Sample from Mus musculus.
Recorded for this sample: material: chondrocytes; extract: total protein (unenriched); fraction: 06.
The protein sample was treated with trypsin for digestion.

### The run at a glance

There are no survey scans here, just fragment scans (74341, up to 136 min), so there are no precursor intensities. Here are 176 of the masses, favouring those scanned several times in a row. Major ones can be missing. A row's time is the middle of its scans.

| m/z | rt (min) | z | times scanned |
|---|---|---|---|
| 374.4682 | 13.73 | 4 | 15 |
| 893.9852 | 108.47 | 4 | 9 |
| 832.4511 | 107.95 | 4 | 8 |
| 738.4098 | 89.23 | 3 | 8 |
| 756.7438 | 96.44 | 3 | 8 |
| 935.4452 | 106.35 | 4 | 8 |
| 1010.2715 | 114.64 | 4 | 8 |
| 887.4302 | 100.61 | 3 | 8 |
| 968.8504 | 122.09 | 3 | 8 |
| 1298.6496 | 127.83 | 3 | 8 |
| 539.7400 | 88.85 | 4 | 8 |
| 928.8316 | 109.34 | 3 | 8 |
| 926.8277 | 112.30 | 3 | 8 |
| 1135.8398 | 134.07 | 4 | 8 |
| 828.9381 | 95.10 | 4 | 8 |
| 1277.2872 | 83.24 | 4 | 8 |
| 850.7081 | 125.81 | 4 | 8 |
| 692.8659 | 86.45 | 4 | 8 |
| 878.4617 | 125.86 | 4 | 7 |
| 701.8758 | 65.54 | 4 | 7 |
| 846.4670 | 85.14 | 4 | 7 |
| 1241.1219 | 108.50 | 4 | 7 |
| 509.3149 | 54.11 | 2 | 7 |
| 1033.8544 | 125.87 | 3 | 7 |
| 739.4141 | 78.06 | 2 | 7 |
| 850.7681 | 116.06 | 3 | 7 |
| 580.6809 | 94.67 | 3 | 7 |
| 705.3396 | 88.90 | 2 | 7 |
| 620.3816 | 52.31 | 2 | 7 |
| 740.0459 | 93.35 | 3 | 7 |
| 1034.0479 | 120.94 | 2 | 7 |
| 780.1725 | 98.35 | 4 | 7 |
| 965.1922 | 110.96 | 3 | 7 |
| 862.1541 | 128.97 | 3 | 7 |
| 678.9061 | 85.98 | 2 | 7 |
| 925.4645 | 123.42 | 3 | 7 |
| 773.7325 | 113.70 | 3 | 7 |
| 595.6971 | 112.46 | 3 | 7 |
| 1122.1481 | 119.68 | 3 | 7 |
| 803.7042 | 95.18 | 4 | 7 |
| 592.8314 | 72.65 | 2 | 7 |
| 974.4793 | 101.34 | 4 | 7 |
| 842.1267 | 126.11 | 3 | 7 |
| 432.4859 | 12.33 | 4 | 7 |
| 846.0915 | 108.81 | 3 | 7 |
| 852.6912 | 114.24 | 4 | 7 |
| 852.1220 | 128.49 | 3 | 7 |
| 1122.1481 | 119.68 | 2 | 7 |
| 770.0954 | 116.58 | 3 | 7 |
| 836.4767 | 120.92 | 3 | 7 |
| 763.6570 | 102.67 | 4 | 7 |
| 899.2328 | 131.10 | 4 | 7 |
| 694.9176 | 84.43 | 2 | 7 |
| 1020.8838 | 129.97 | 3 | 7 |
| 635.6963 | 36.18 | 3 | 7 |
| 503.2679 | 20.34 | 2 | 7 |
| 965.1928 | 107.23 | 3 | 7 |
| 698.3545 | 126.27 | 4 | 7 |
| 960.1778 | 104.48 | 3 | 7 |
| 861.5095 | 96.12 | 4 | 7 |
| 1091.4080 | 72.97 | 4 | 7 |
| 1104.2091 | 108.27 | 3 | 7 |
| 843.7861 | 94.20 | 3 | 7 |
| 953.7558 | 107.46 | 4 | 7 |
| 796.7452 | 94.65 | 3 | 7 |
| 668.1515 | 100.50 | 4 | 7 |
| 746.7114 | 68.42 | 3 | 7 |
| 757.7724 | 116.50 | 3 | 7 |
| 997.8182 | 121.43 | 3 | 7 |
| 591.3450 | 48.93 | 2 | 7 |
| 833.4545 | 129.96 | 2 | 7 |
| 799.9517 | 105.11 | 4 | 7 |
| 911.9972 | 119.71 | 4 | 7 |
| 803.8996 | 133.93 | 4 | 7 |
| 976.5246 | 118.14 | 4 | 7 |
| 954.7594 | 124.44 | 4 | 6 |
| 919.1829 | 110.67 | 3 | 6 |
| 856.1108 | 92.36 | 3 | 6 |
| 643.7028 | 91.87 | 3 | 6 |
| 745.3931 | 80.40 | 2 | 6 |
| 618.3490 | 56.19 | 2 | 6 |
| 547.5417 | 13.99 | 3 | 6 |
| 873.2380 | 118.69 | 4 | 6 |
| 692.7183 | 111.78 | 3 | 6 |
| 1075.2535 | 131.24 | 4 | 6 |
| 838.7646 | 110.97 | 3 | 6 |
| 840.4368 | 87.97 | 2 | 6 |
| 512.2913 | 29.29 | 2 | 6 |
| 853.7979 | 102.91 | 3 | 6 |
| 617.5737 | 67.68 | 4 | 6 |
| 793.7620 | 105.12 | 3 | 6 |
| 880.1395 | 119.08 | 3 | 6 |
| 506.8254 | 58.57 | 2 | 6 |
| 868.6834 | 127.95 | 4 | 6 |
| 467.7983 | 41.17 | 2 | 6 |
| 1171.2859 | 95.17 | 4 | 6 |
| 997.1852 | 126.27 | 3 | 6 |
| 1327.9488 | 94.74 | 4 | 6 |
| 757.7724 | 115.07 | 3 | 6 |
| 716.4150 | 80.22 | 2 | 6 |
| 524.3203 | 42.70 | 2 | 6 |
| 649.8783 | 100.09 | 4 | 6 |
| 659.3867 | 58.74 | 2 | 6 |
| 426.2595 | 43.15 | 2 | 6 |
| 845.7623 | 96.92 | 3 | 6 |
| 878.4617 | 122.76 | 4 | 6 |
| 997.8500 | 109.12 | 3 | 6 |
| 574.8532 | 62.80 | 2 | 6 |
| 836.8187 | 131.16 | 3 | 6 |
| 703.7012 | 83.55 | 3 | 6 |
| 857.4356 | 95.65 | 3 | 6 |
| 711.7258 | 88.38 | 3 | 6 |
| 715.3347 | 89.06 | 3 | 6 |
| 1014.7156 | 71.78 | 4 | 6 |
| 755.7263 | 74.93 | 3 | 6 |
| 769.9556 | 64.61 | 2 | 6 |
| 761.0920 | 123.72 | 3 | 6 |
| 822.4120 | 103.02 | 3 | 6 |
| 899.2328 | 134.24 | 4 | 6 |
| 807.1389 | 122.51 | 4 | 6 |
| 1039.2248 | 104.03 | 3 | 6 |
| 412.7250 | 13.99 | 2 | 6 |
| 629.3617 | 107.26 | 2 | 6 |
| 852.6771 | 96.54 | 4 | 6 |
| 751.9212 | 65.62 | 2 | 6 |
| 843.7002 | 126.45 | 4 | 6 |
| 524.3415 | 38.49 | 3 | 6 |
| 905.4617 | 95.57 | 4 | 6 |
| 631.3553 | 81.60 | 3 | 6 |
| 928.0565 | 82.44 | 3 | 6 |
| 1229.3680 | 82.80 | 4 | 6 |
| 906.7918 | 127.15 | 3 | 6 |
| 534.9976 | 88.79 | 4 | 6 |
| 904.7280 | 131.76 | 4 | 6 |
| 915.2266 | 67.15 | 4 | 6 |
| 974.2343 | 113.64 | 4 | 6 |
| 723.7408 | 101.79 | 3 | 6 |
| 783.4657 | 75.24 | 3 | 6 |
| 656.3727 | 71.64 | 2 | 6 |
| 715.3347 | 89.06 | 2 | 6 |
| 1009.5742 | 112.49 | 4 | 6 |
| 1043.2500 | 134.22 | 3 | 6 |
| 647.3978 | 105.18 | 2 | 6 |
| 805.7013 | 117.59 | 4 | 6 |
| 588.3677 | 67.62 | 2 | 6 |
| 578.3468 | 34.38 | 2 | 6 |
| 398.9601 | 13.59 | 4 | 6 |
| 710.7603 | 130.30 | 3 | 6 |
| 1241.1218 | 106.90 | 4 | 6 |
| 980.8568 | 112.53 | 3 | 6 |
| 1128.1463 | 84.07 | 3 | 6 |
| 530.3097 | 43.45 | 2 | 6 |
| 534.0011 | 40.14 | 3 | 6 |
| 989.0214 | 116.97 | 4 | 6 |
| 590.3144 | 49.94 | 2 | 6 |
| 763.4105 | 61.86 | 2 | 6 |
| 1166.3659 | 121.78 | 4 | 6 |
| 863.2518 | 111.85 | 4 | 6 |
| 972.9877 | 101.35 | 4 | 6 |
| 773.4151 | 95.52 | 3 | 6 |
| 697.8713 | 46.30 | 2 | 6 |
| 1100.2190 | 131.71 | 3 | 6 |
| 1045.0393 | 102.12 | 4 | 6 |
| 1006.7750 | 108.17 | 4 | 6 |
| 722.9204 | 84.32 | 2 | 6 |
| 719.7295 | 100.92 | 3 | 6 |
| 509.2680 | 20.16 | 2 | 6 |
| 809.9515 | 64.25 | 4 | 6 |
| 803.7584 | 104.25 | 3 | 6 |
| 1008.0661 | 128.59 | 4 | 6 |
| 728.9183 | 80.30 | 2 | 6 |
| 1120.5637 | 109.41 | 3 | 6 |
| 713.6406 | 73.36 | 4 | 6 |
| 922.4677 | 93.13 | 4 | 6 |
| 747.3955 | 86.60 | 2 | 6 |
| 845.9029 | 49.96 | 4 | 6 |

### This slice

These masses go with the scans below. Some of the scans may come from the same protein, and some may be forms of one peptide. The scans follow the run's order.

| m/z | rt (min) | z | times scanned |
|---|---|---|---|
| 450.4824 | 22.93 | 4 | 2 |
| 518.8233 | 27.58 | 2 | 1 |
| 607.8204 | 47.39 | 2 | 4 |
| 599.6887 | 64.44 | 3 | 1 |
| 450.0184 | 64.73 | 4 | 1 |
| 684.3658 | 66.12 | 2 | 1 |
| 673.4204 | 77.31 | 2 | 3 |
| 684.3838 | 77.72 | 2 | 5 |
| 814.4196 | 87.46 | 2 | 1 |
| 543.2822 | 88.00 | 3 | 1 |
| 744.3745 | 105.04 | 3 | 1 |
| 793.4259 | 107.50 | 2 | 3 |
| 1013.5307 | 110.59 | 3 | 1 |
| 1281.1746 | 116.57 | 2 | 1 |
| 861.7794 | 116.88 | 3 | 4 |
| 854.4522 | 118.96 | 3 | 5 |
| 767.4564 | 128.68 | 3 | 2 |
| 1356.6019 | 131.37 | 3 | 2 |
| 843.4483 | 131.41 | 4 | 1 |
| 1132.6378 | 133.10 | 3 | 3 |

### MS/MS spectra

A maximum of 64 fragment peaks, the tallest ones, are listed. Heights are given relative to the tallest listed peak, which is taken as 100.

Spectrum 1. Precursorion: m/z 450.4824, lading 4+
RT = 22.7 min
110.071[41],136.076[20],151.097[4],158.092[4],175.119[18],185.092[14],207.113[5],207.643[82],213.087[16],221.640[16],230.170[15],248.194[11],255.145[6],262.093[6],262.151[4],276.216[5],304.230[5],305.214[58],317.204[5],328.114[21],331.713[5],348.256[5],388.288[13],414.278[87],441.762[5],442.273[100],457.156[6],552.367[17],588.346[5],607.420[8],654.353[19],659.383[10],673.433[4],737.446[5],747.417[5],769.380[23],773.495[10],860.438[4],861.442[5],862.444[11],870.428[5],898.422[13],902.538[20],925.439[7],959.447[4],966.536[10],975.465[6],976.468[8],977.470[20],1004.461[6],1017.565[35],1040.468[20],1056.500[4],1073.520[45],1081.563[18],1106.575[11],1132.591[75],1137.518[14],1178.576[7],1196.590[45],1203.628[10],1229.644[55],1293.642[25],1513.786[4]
Sequence: (tmtpro)-HPDDEM(ox)M(ox)K(tmtpro)R 99%
From: Cartilage-associated protein (Crtap, Q9CYD3)
Assignments:
y1: 175.119
y2: 607.420
b1: 442.273
b1++: 221.640
b3: 654.353
b4: 769.380
b5: 898.422
y1-NH3: 158.092
y5-CH4SO: 966.536
y6-CH4SO: 1081.563
y7-CH4SO: 1196.590
y8-CH4SO: 1293.642
a1: 414.278
a5: 870.428
PDD internal: 328.114
PDDE internal: 457.156
H immonium: 110.071
whole tag: 305.214

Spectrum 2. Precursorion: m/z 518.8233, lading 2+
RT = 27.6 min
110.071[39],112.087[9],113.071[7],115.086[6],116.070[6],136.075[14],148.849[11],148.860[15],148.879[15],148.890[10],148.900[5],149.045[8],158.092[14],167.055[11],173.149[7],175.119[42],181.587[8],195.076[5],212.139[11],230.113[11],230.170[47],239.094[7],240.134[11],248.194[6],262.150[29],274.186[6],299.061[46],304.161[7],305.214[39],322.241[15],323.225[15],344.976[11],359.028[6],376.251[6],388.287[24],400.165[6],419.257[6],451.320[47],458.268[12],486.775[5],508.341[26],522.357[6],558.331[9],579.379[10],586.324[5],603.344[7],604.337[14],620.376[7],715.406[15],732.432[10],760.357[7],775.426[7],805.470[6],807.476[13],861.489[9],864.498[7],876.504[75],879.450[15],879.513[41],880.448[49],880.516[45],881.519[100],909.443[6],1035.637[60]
Sequence: no peptide assigned

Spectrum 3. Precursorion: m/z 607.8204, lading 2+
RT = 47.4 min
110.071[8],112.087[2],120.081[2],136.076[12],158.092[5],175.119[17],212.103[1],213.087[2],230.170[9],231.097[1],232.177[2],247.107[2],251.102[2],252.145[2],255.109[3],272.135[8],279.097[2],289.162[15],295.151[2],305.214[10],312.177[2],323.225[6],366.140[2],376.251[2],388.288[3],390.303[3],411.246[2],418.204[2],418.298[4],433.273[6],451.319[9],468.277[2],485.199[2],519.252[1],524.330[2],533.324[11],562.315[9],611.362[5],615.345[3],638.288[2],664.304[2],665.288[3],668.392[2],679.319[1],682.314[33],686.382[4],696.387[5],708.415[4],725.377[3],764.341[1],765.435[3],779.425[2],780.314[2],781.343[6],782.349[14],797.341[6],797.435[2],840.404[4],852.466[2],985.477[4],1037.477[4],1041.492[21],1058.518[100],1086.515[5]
Sequence: (tmtpro)-IN(deam)YTENR 99%
From: Glucose-6-phosphate isomerase (Gpi, P06745)
Assignments:
y1: 175.119
y2: 289.162
y3: 418.204
y4: 519.252
y5: 682.314
y6: 797.341
b1: 418.298
b2: 533.324
b3: 696.387
b4: 797.435
y1-NH3: 158.092
y2-NH3: 272.135
y5-H2O: 664.304
y5-NH3: 665.288
y6-NH3: 780.314
b4-H2O: 779.425
a1: 390.303
a3: 668.392
R-NH3 immonium: 112.087
Y immonium: 136.076
whole tag: 305.214

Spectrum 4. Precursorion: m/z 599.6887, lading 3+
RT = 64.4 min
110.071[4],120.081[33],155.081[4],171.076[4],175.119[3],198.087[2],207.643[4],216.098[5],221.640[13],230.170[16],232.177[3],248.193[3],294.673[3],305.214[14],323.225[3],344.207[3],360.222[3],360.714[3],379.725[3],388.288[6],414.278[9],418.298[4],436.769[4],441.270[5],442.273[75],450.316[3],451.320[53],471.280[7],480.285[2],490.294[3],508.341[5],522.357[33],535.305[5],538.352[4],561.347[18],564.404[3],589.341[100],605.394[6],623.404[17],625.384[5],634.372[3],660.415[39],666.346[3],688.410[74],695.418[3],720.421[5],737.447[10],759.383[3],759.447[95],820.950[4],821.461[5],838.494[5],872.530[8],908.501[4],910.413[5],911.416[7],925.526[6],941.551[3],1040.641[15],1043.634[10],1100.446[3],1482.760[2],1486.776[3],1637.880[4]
Sequence: (tmtpro)-HFVALSTNTAK(tmtpro) 99%
From: Glucose-6-phosphate isomerase (Gpi, P06745)
Assignments:
y1: 451.320
y2: 522.357
y3: 623.404
y4: 737.447
y5: 838.494
y6: 925.526
b1: 442.273
b1++: 221.640
b2: 589.341
b3: 688.410
b4: 759.447
b5: 872.530
b5++: 436.769
b6++: 480.285
y3-H2O: 605.394
y4-NH3: 720.421
y4-H2O++: 360.222
y4-NH3++: 360.714
y5-NH3: 821.461
y6-NH3: 908.501
b6-H2O: 941.551
b6-H2O++: 471.280
a1: 414.278
a2: 561.347
a3: 660.415
TN-H2O internal: 198.087
TN internal: 216.098
H immonium: 110.071
F immonium: 120.081
whole tag: 305.214

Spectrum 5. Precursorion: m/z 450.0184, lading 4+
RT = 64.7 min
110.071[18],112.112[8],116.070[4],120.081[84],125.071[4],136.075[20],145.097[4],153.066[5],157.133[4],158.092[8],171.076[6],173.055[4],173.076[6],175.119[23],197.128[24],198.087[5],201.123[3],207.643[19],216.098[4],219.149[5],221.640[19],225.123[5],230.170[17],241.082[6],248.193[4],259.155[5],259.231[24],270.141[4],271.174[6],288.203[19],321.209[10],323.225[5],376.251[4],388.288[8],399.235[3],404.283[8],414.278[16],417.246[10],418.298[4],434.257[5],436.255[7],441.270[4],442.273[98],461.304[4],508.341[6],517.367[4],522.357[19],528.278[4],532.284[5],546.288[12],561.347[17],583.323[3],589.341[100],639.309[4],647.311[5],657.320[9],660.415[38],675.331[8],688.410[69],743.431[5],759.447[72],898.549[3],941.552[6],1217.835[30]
The same neutral mass as scan 4, in a different charge state and at about the same time. Shared peaks include that scan's b1, b1++, b2, b3, b4 and y2.
Sequence: (tmtpro)-HFVALSTNTAK(tmtpro) 95%
From: Glucose-6-phosphate isomerase (Gpi, P06745)
Assignments:
y2: 522.357
b1: 442.273
b1++: 221.640
b2: 589.341
b3: 688.410
b4: 759.447
b6-H2O: 941.552
a1: 414.278
a2: 561.347
a3: 660.415
TN-H2O internal: 198.087
LS internal: 201.123
TN internal: 216.098
H immonium: 110.071
F immonium: 120.081

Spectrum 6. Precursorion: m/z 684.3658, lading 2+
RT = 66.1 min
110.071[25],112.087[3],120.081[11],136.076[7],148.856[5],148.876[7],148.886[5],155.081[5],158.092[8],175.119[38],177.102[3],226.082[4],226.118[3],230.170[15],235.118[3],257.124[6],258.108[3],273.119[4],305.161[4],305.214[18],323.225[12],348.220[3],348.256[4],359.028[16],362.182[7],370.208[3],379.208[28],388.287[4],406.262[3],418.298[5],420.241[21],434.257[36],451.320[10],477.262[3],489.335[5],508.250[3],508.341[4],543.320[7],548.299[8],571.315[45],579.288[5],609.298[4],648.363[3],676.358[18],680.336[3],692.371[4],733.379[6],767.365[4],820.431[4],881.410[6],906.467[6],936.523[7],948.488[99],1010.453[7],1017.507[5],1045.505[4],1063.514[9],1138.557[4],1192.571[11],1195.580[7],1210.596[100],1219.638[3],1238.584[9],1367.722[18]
Sequence: (tmtpro)-N(deam)GAQIAEGFR 99%
From: RNA-binding protein 34 (Rbm34, Q8C5L7)
Assignments:
y1: 175.119
y3: 379.208
y4: 508.250
y5: 579.288
y6: 692.371
y7: 820.431
y9: 948.488
b1: 420.241
b2: 477.262
b3: 548.299
b4: 676.358
y1-NH3: 158.092
y2-NH3: 305.161
y3-NH3: 362.182
a4: 648.363
parent: 1367.722
GAQ internal: 257.124
AEG internal: 258.108
GAQI internal: 370.208
R-NH3 immonium: 112.087
F immonium: 120.081
whole tag: 305.214

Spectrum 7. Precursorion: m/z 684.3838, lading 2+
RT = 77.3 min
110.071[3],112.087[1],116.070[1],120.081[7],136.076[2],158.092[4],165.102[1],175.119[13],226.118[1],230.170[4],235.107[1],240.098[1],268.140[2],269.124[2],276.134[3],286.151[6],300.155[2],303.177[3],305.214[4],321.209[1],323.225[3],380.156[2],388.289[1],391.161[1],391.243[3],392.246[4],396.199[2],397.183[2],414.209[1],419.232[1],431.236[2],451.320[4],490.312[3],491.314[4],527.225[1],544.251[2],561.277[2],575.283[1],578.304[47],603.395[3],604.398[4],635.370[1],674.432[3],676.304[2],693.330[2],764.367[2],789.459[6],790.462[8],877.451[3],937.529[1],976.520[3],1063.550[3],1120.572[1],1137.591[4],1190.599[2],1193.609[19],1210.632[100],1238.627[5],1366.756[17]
Sequence: (tmtpro)-SVLADFQQR 99%
From: Cartilage-associated protein (Crtap, Q9CYD3)
Assignments:
y1: 175.119
y2: 303.177
y3: 431.236
y4: 578.304
y5: 693.330
y6: 764.367
y7: 877.451
y8: 976.520
b1: 392.246
b2: 491.314
b3: 604.398
b5: 790.462
b6: 937.529
y1-NH3: 158.092
y2-NH3: 286.151
y3-NH3: 414.209
y4-NH3: 561.277
y5-NH3: 676.304
LAD internal: 300.155
DFQ internal: 391.161
R-NH3 immonium: 112.087
F immonium: 120.081
whole tag: 305.214

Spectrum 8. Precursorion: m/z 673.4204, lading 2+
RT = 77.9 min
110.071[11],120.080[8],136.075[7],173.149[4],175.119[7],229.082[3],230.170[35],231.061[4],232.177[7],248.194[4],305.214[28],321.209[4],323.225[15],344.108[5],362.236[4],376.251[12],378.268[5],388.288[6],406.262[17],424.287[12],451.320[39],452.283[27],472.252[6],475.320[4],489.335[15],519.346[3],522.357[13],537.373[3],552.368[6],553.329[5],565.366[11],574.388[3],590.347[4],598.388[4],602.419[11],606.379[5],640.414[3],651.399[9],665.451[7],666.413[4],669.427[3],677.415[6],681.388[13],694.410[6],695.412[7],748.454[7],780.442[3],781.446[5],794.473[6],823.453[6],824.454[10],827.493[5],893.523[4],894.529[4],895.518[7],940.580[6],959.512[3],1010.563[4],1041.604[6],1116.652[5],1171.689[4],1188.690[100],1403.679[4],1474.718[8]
Sequence: (tmtpro)-TLSAAFK(tmtpro) 99%
From: Dimethyladenosine transferase (Dimt1, Q9D0D4)
Assignments:
y1: 451.320
y2: 598.388
y3: 669.427
y5: 827.493
y6: 940.580
b1: 406.262
b2: 519.346
b3: 606.379
b4: 677.415
b5: 748.454
b6: 895.518
a1: 378.268
F immonium: 120.080
whole tag: 305.214

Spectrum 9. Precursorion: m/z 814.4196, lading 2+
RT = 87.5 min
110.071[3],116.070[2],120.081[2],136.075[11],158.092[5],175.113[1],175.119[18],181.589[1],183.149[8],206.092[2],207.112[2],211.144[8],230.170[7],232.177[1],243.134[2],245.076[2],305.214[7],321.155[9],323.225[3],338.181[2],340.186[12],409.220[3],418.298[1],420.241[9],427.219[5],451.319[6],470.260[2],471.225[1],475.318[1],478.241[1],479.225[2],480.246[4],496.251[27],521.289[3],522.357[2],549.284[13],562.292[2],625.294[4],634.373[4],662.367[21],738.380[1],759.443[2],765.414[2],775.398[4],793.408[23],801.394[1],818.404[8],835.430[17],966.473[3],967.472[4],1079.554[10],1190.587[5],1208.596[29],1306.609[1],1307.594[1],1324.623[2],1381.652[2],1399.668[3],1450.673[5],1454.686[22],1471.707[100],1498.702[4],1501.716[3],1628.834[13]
Sequence: (tmtpro)-DELMPLESAYR 99%
From: Cartilage-associated protein (Crtap, Q9CYD3)
Assignments:
y1: 175.119
y2: 338.181
y3: 409.220
y4: 496.251
y5: 625.294
y6: 738.380
y7: 835.430
y8: 966.473
y9: 1079.554
y10: 1208.596
b1: 420.241
b2: 549.284
b3: 662.367
b4: 793.408
y1-NH3: 158.092
y2-NH3: 321.155
y4-H2O: 478.241
y4-NH3: 479.225
y7-NH3: 818.404
y10-H2O: 1190.587
b4-H2O: 775.398
a2: 521.289
a3: 634.373
a4: 765.414
PL-CO internal: 183.149
PL internal: 211.144
EL internal: 243.134
PLE internal: 340.186
PLES internal: 427.219
ELMP internal: 471.225
Y immonium: 136.075
whole tag: 305.214

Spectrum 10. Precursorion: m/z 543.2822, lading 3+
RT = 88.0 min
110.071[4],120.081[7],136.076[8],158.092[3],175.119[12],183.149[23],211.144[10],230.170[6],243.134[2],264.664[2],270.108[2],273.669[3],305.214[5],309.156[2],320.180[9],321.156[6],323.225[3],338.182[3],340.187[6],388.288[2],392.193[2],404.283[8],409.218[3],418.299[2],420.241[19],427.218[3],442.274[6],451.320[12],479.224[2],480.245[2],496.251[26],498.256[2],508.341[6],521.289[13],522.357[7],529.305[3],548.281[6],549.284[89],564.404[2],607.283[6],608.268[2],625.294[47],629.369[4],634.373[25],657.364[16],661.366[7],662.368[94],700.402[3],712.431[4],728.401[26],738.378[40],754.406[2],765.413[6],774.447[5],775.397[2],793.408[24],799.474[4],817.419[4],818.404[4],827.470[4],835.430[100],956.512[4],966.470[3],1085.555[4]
Same neutral mass as scan 9, at another charge. Shared peaks include scan 9's y1, y2, y3, y4, y5, y6, y7 and y8.
Sequence: (tmtpro)-DELMPLESAYR 99%
From: Cartilage-associated protein (Crtap, Q9CYD3)
Assignments:
y1: 175.119
y2: 338.182
y3: 409.218
y4: 496.251
y5: 625.294
y6: 738.378
y7: 835.430
y8: 966.470
b1: 420.241
b2: 549.284
b3: 662.368
b4: 793.408
y1-NH3: 158.092
y2-NH3: 321.156
y3-NH3: 392.193
y4-NH3: 479.224
y5-H2O: 607.283
y5-NH3: 608.268
y7-H2O: 817.419
y7-NH3: 818.404
b4-H2O: 775.397
a2: 521.289
a3: 634.373
a4: 765.413
PL-CO internal: 183.149
PL internal: 211.144
EL internal: 243.134
PLE internal: 340.187
PLES internal: 427.218
PLESA internal: 498.256
Y immonium: 136.076
whole tag: 305.214

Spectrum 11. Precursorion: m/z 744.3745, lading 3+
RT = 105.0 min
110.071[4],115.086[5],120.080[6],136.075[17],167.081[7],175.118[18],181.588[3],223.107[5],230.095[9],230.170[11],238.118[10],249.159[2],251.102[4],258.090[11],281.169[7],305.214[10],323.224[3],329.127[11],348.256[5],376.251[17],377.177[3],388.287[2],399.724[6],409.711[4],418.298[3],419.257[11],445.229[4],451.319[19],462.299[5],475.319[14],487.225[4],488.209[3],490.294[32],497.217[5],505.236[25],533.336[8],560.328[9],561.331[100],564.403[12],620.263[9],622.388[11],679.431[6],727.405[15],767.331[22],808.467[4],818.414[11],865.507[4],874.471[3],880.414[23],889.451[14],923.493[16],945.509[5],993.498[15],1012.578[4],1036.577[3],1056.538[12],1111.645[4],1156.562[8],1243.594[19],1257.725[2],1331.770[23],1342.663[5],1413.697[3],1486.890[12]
Sequence: (tmtpro)-NAAPC(cam)AVSYLLFDQSDR 99%
From: Cartilage-associated protein (Crtap, Q9CYD3)
Assignments:
y1: 175.118
y3: 377.177
y4: 505.236
y5: 620.263
y6: 767.331
y7: 880.414
y8: 993.498
y9: 1156.562
y10: 1243.594
y11: 1342.663
y12: 1413.697
b1: 419.257
b2: 490.294
b3: 561.331
b5: 818.414
b6: 889.451
y4-H2O: 487.225
y4-NH3: 488.209
a2: 462.299
a3: 533.336
SY-CO internal: 223.107
PC(cam)-CO internal: 230.095
SY internal: 251.102
PC(cam) internal: 258.090
APC(cam) internal: 329.127
F immonium: 120.080
Y immonium: 136.075
whole tag: 305.214

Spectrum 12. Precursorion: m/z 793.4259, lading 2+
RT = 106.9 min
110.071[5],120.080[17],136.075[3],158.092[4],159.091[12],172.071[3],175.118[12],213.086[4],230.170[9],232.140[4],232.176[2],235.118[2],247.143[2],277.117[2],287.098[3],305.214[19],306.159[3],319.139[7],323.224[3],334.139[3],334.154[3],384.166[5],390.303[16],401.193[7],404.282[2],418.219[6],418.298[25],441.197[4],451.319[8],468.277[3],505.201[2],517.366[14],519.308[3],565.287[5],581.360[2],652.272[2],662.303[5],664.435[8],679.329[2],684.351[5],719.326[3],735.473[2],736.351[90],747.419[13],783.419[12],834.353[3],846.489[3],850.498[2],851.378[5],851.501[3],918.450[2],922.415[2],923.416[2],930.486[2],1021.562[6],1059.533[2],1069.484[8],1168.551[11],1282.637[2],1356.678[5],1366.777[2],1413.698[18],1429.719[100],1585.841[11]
Sequence: (tmtpro)-IVFADGNFWGR 99%
From: Ornithine aminotransferase, mitochondrial (Oat, P29758)
Assignments:
y1: 175.118
y2: 232.140
y3: 418.219
y4: 565.287
y5: 679.329
y6: 736.351
y7: 851.378
y8: 922.415
y9: 1069.484
y10: 1168.551
b1: 418.298
b2: 517.366
b3: 664.435
b4: 735.473
b5: 850.498
b7: 1021.562
y1-NH3: 158.092
y3-NH3: 401.193
y5-NH3: 662.303
y6-NH3: 719.326
y7-NH3: 834.353
a1: 390.303
parent: 1585.841
GN internal: 172.071
VF internal: 247.143
DGN internal: 287.098
FW-CO internal: 306.159
GNF internal: 319.139
FAD internal: 334.139
FW internal: 334.154
F immonium: 120.080
W immonium: 159.091
whole tag: 305.214
b5 M+1: 851.501
y8 M+1: 923.416
Likely co-fragmented peptide: (tmtpro)-YSEVFEAINITNNEK(tmtpro), 3+, precursor 793.76. Ions: y1 451.319, b3 684.351, b4 783.419, b5 930.486, b6 1059.533

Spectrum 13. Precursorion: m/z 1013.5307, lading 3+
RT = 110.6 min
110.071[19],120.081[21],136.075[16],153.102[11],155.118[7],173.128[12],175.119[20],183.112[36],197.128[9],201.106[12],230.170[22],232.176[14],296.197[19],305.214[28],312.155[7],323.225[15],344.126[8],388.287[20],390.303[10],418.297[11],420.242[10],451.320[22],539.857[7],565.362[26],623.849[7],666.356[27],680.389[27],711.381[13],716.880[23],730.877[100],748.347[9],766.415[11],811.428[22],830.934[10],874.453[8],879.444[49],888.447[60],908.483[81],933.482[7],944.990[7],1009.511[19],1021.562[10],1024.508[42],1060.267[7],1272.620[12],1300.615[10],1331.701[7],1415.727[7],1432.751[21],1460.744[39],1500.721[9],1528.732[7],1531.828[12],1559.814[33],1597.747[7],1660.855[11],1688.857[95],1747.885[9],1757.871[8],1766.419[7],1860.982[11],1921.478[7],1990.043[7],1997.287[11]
Sequence: (tmtpro)-IREYFGGFGEVESIELPMDNK(tmtpro) 99%
From: Heterogeneous nuclear ribonucleoprotein D0 (Hnrnpd, Q60668)
Assignments:
y1: 451.320
y2: 565.362
y3: 680.389
y4: 811.428
y5: 908.483
y6: 1021.562
b1: 418.297
b9: 1331.701
b9++: 666.356
b10: 1460.744
b10++: 730.877
b11: 1559.814
b12: 1688.857
b13++: 888.447
b14++: 944.990
b15++: 1009.511
y13-NH3: 1747.885
b13-H2O: 1757.871
b13-H2O++: 879.444
a1: 390.303
a10: 1432.751
a11: 1531.828
a12: 1660.855
PMD internal: 344.126
F immonium: 120.081
Y immonium: 136.075
whole tag: 305.214

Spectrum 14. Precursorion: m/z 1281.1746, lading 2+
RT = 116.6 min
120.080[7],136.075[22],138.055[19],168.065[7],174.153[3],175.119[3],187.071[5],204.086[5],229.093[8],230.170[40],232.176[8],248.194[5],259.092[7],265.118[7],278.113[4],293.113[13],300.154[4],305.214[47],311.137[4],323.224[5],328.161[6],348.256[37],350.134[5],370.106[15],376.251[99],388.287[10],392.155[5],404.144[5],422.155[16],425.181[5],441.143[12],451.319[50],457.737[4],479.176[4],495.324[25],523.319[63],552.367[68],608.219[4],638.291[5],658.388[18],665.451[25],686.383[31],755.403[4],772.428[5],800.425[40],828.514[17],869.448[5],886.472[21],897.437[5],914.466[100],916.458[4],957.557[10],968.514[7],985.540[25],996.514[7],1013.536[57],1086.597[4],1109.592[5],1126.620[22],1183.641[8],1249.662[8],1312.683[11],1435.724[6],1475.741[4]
Sequence: (tmtpro)-AFYNNVLGEYEEYITK(tmtpro) 99%
From: Ornithine aminotransferase, mitochondrial (Oat, P29758)
Assignments:
y1: 451.319
y2: 552.367
y3: 665.451
y4: 828.514
y5: 957.557
y6: 1086.597
y7: 1249.662
y9: 1435.724
b1: 376.251
b2: 523.319
b3: 686.383
b4: 800.425
b5: 914.466
b6: 1013.536
b7: 1126.620
b8: 1183.641
b9: 1312.683
b10: 1475.741
b5-NH3: 897.437
b6-NH3: 996.514
b7-NH3: 1109.592
a1: 348.256
a2: 495.324
a3: 658.388
a4: 772.428
a5: 886.472
a6: 985.540
GE internal: 187.071
NN internal: 229.093
EE internal: 259.092
EY-CO internal: 265.118
YN internal: 278.113
EY internal: 293.113
LGE internal: 300.154
FY internal: 311.137
NNV internal: 328.161
GEY internal: 350.134
YNN internal: 392.155
EYE-H2O internal: 404.144
EYE internal: 422.155
FYN internal: 425.181
GEYE internal: 479.176
F immonium: 120.080
Y immonium: 136.075
whole tag: 305.214

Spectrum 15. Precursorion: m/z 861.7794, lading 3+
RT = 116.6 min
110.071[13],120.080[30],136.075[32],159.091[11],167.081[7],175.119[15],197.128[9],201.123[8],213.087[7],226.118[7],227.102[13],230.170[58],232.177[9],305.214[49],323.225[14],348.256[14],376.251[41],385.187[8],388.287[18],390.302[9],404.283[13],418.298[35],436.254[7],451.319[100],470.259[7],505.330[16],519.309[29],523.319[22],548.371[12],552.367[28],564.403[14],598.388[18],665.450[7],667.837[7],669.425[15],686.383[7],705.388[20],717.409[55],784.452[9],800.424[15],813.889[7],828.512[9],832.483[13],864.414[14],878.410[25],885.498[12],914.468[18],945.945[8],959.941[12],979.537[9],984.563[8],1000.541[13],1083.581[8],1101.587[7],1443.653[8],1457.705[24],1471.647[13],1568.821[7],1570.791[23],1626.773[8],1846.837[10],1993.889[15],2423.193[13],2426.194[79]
Compared with scan 14, the neutral mass is about 21.98 Da heavier. The peaks in common include scan 14's b2, b3, b4, b5, y1, y2, y3 and y4. Shifted by that mass: scan 14's y9 to 1457.705.
Sequence: (tmtpro)-AFYNNVLGEYEEYITK(tmtpro) and a sodium ion in place of a proton (+21.982 Da), position not fixed by the fragments 90%
From: Ornithine aminotransferase, mitochondrial (Oat, P29758)
Assignments:
y1: 451.319
y2: 552.367
y3: 665.450
y4: 828.512
y9: 1457.705
y10: 1570.791
b1: 376.251
b2: 523.319
b3: 686.383
b4: 800.424
b5: 914.468
b11: 1626.773
a1: 348.256
F immonium: 120.080
Y immonium: 136.075
whole tag: 305.214

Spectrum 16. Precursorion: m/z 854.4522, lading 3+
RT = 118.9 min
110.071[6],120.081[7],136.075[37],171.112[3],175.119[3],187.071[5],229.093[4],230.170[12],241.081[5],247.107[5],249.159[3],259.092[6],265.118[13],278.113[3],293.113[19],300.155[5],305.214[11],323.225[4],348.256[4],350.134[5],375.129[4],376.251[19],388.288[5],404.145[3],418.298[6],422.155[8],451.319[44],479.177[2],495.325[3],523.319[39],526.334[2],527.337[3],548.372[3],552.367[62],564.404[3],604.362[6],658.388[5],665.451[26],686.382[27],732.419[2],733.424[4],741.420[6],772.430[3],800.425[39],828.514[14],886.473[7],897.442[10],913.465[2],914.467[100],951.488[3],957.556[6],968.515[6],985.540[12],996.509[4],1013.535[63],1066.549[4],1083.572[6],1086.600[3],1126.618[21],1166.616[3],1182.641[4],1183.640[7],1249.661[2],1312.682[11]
The same neutral mass as scan 14, at another charge, but 2 min later. The peaks in common include that scan's b9, y1, y2, y3, y4, y5, y6 and y7.
Sequence: (tmtpro)-AFYNNVLGEYEEYITK(tmtpro) 99%
From: Ornithine aminotransferase, mitochondrial (Oat, P29758)
Assignments:
y1: 451.319
y2: 552.367
y3: 665.451
y4: 828.514
y5: 957.556
y6: 1086.600
y7: 1249.661
b1: 376.251
b2: 523.319
b3: 686.382
b4: 800.425
b5: 914.467
b6: 1013.535
b7: 1126.618
b8: 1183.640
b9: 1312.682
b5-NH3: 897.442
b6-NH3: 996.509
b8-NH3: 1166.616
a1: 348.256
a2: 495.325
a3: 658.388
a4: 772.430
a5: 886.473
a6: 985.540
LG internal: 171.112
GE internal: 187.071
NN internal: 229.093
EE-H2O internal: 241.081
EE internal: 259.092
EY-CO internal: 265.118
YN internal: 278.113
EY internal: 293.113
LGE internal: 300.155
GEY internal: 350.134
EYE-H2O internal: 404.145
EYE internal: 422.155
GEYE internal: 479.177
F immonium: 120.081
Y immonium: 136.075
whole tag: 305.214

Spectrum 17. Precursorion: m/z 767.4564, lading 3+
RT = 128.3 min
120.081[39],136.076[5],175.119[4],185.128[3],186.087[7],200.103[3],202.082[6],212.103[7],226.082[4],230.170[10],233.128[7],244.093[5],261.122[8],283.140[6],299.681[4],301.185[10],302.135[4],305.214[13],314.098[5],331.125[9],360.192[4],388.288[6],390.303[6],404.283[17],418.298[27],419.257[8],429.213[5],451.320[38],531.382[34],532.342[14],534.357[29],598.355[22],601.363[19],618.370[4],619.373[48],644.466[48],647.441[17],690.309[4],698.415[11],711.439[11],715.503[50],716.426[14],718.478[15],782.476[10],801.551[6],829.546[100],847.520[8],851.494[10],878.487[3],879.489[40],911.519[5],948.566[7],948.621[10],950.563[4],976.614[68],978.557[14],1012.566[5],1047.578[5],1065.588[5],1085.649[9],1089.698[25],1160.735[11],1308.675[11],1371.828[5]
Sequence: (tmtpro)-ILLANFLAQTEALM(ox)K(tmtpro) 99%
From: Glucose-6-phosphate isomerase (Gpi, P06745)
Assignments:
y1: 451.320
y2: 598.355
y2++: 299.681
y3: 711.439
y4: 782.476
y5: 911.519
y6: 1012.566
b1: 418.298
b2: 531.382
b3: 644.466
b4: 715.503
b5: 829.546
b6: 976.614
b7: 1089.698
b8: 1160.735
y2-CH4SO: 534.357
y3-CH4SO: 647.441
y4-CH4SO: 718.478
y5-CH4SO: 847.520
y6-CH4SO: 948.566
b10-H2O: 1371.828
a1: 390.303
a5: 801.551
a6: 948.621
LA internal: 185.128
AN internal: 186.087
AQ internal: 200.103
TEA internal: 302.135
F immonium: 120.081
whole tag: 305.214

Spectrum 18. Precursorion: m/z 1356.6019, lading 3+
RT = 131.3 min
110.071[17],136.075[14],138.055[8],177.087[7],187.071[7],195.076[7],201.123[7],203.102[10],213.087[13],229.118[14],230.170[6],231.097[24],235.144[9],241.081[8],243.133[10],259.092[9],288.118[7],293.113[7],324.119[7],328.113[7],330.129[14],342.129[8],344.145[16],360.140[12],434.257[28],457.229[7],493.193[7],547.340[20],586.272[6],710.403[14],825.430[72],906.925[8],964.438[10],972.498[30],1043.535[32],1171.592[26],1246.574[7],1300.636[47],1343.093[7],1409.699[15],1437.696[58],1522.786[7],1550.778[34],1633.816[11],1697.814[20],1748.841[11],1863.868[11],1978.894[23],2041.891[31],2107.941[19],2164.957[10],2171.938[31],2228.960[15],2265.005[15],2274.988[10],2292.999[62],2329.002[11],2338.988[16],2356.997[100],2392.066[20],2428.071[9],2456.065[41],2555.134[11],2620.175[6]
Sequence: (tmtpro)-ELYDFAQEHLM(ox)DDDEGEVVEYVDDLLETEESA 99%
From: Cartilage-associated protein (Crtap, Q9CYD3)
Assignments:
y2: 177.087
b1: 434.257
b2: 547.340
b3: 710.403
b4: 825.430
b5: 972.498
b6: 1043.535
b7: 1171.592
b8: 1300.636
b9: 1437.696
b10: 1550.778
b11: 1697.814
b12++: 906.925
b13++: 964.438
b15: 2171.938
b16: 2228.960
b20++: 1343.093
y3-H2O: 288.118
b11-CH4SO: 1633.816
b12-CH4SO: 1748.841
b13-CH4SO: 1863.868
b14-CH4SO: 1978.894
b15-CH4SO: 2107.941
b16-CH4SO: 2164.957
a9: 1409.699
a10: 1522.786
EG internal: 187.071
EV-CO internal: 201.123
ET-CO internal: 203.102
ET-H2O internal: 213.087
EV internal: 229.118
ET internal: 231.097
EE-H2O internal: 241.081
LE internal: 243.133
EE internal: 259.092
EY internal: 293.113
VDD internal: 330.129
ETE-H2O internal: 342.129
DDL internal: 344.145
ETE internal: 360.140
EVVE internal: 457.229
YVDD internal: 493.193
H immonium: 110.071
Y immonium: 136.075

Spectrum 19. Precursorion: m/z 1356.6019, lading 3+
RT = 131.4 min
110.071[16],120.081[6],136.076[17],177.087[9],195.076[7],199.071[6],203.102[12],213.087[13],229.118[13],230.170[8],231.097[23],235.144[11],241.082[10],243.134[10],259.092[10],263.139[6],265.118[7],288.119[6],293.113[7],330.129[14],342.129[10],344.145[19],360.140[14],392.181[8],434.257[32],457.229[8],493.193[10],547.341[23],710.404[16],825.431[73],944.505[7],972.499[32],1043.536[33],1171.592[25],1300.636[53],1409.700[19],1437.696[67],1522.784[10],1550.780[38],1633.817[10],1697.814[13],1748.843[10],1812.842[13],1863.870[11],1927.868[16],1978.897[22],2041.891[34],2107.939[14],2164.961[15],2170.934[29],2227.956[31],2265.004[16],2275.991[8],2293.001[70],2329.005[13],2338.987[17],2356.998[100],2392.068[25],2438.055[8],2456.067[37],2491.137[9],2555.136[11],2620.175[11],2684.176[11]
The same precursor as scan 18 and at about the same time. Recurring here: scan 18's b5, b6, b7, b8, b9, b10, b11 and y2.
Sequence: (tmtpro)-ELYDFAQEHLM(ox)DDDEGEVVEYVDDLLETEESA 90%
From: Cartilage-associated protein (Crtap, Q9CYD3)
Assignments:
y2: 177.087
b1: 434.257
b2: 547.341
b3: 710.404
b4: 825.431
b5: 972.499
b6: 1043.536
b7: 1171.592
b8: 1300.636
b9: 1437.696
b10: 1550.780
b11: 1697.814
b12: 1812.842
b13: 1927.868
y3-H2O: 288.119
b11-CH4SO: 1633.817
b12-CH4SO: 1748.843
b13-CH4SO: 1863.870
b14-CH4SO: 1978.897
b15-CH4SO: 2107.939
b16-CH4SO: 2164.961
a5: 944.505
a9: 1409.700
a10: 1522.784
VDD internal: 330.129
ETE-H2O internal: 342.129
DDL internal: 344.145
ETE internal: 360.140
LYD internal: 392.181
EVVE internal: 457.229
YVDD internal: 493.193
H immonium: 110.071
F immonium: 120.081
Y immonium: 136.076

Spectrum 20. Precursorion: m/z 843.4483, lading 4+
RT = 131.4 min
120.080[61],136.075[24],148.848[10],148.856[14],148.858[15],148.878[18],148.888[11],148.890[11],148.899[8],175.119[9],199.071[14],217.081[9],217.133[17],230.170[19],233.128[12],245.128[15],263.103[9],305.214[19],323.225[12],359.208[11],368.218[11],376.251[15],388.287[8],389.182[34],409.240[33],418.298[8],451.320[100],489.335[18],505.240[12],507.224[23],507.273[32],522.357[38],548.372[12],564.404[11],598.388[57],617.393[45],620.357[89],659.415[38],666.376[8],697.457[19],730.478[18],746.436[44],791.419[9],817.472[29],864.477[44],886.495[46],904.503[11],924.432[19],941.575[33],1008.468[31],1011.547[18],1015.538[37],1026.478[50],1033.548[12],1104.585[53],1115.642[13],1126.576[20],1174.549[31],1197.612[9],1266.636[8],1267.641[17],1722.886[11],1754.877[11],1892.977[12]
Sequence: (tmtpro)-SDLPFFDAC(cam)VANLPYQISSPFVFK(tmtpro) 99%
From: Dimethyladenosine transferase (Dimt1, Q9D0D4)
Assignments:
y1: 451.320
y2: 598.388
y3: 697.457
y5: 941.575
y7: 1115.642
b2: 507.273
b3: 620.357
b5: 864.477
b6: 1011.547
b7: 1126.576
b8: 1197.612
b13: 1754.877
PYQ internal: 389.182
PFFD internal: 507.224
F immonium: 120.080
Y immonium: 136.075
whole tag: 305.214

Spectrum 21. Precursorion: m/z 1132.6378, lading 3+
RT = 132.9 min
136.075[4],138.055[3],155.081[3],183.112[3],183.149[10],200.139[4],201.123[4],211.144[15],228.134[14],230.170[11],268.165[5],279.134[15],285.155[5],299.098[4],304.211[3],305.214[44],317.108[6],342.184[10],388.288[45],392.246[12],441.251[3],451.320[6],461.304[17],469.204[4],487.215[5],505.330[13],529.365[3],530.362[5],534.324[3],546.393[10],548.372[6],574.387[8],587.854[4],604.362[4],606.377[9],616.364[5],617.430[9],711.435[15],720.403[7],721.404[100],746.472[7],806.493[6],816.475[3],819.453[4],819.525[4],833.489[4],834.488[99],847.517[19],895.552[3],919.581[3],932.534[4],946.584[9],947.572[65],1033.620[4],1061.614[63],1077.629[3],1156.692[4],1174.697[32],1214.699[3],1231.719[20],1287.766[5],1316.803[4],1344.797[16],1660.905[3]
Sequence: (tmtpro)-SITDIINIGIGGSDLGPLMVTEALK(tmtpro)PY 99%
From: Glucose-6-phosphate isomerase (Gpi, P06745)
Assignments:
y2: 279.134
y3: 711.435
y5: 895.552
b1: 392.246
b2: 505.330
b3: 606.377
b4: 721.404
b5: 834.488
b6: 947.572
b7: 1061.614
b8: 1174.697
b9: 1231.719
b10: 1344.797
b14: 1660.905
b5-H2O: 816.475
b8-H2O: 1156.692
b9-NH3: 1214.699
a5: 806.493
a6: 919.581
a7: 1033.620
a10: 1316.803
GP internal: 155.081
VT-H2O internal: 183.112
PL-CO internal: 183.149
IN-CO internal: 200.139
VT internal: 201.123
PL internal: 211.144
IN internal: 228.134
LGP internal: 268.165
NIG internal: 285.155
GGSD internal: 317.108
PLM internal: 342.184
PLMV internal: 441.251
K(tmtpro)P internal: 530.362
LK(tmtpro) internal: 546.393
ALK(tmtpro) internal: 617.430
EALK(tmtpro) internal: 746.472
Y immonium: 136.075
whole tag: 305.214

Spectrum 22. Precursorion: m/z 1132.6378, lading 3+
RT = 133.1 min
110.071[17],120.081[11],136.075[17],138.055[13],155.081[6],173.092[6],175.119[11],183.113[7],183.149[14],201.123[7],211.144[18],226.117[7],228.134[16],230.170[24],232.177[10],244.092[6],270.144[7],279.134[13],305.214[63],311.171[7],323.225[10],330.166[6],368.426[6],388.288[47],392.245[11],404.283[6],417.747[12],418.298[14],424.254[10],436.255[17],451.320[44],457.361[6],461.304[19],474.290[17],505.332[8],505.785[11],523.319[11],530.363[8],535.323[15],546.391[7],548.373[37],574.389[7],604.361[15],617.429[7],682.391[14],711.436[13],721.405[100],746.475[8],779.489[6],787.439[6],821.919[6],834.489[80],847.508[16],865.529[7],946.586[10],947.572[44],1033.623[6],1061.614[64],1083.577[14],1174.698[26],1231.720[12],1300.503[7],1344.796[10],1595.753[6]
The same precursor as scan 21 and at about the same time. The peaks in common include scan 21's b5, b6, b7, b8, b9, b10, y2 and y3.
Sequence: (tmtpro)-SITDIINIGIGGSDLGPLMVTEALK(tmtpro)PY 90%
From: Glucose-6-phosphate isomerase (Gpi, P06745)
Assignments:
y2: 279.134
y3: 711.436
b1: 392.245
b2: 505.332
b4: 721.405
b5: 834.489
b6: 947.572
b7: 1061.614
b8: 1174.698
b9: 1231.720
b10: 1344.796
a7: 1033.623
GIG internal: 228.134
ITD internal: 330.166
ALK(tmtpro) internal: 617.429
EALK(tmtpro) internal: 746.475
Y immonium: 136.075
whole tag: 305.214

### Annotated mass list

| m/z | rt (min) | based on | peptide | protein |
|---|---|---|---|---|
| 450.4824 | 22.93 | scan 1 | (tmtpro)-HPDDEM(ox)M(ox)K(tmtpro)R | Crtap |
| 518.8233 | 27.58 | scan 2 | unknown | - |
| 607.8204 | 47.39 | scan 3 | (tmtpro)-IN(deam)YTENR | Gpi |
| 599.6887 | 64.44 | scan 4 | (tmtpro)-HFVALSTNTAK(tmtpro) | Gpi |
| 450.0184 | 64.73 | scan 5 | (tmtpro)-HFVALSTNTAK(tmtpro) | Gpi |
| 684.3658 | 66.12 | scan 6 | (tmtpro)-N(deam)GAQIAEGFR | Rbm34 |
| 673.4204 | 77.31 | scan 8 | (tmtpro)-TLSAAFK(tmtpro) | Dimt1 |
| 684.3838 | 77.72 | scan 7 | (tmtpro)-SVLADFQQR | Crtap |
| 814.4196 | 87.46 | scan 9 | (tmtpro)-DELMPLESAYR | Crtap |
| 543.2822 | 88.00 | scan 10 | (tmtpro)-DELMPLESAYR | Crtap |
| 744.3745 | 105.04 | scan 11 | (tmtpro)-NAAPC(cam)AVSYLLFDQSDR | Crtap |
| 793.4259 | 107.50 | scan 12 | (tmtpro)-IVFADGNFWGR | Oat |
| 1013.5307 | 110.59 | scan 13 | (tmtpro)-IREYFGGFGEVESIELPMDNK(tmtpro) | Hnrnpd |
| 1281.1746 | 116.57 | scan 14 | (tmtpro)-AFYNNVLGEYEEYITK(tmtpro) | Oat |
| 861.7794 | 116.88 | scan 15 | (tmtpro)-AFYNNVLGEYEEYITK(tmtpro), carrying a sodium ion in place of a proton (+21.982 Da) at an undetermined site | Oat |
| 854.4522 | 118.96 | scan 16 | (tmtpro)-AFYNNVLGEYEEYITK(tmtpro) | Oat |
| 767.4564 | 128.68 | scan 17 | (tmtpro)-ILLANFLAQTEALM(ox)K(tmtpro) | Gpi |
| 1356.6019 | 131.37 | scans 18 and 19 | (tmtpro)-ELYDFAQEHLM(ox)DDDEGEVVEYVDDLLETEESA | Crtap |
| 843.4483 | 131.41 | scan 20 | (tmtpro)-SDLPFFDAC(cam)VANLPYQISSPFVFK(tmtpro) | Dimt1 |
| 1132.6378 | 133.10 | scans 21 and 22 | (tmtpro)-SITDIINIGIGGSDLGPLMVTEALK(tmtpro)PY | Gpi |

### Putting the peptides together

- Scans 1, 7, 9, 10, 11, 18 and 19: 5 peptides of Cartilage-associated protein (Crtap, Q9CYD3). These scans cover residues 38-48, 136-144, 174-182, 312-328 and 369-400 of its 400 residues.
- Scans 3, 4, 5, 17, 21 and 22: 4 peptides of Glucose-6-phosphate isomerase (Gpi, P06745). These scans cover residues 90-96, 148-174, 242-252 and 424-438 of its 558 residues.
- Scans 8 and 20: 2 peptides of Dimethyladenosine transferase (Dimt1, Q9D0D4). These scans cover residues 117-140 and 237-243 of its 313 residues.
- Scans 12, 14, 15 and 16: 2 peptides of Ornithine aminotransferase, mitochondrial (Oat, P29758). These scans cover residues 114-129 and 170-180 of its 439 residues.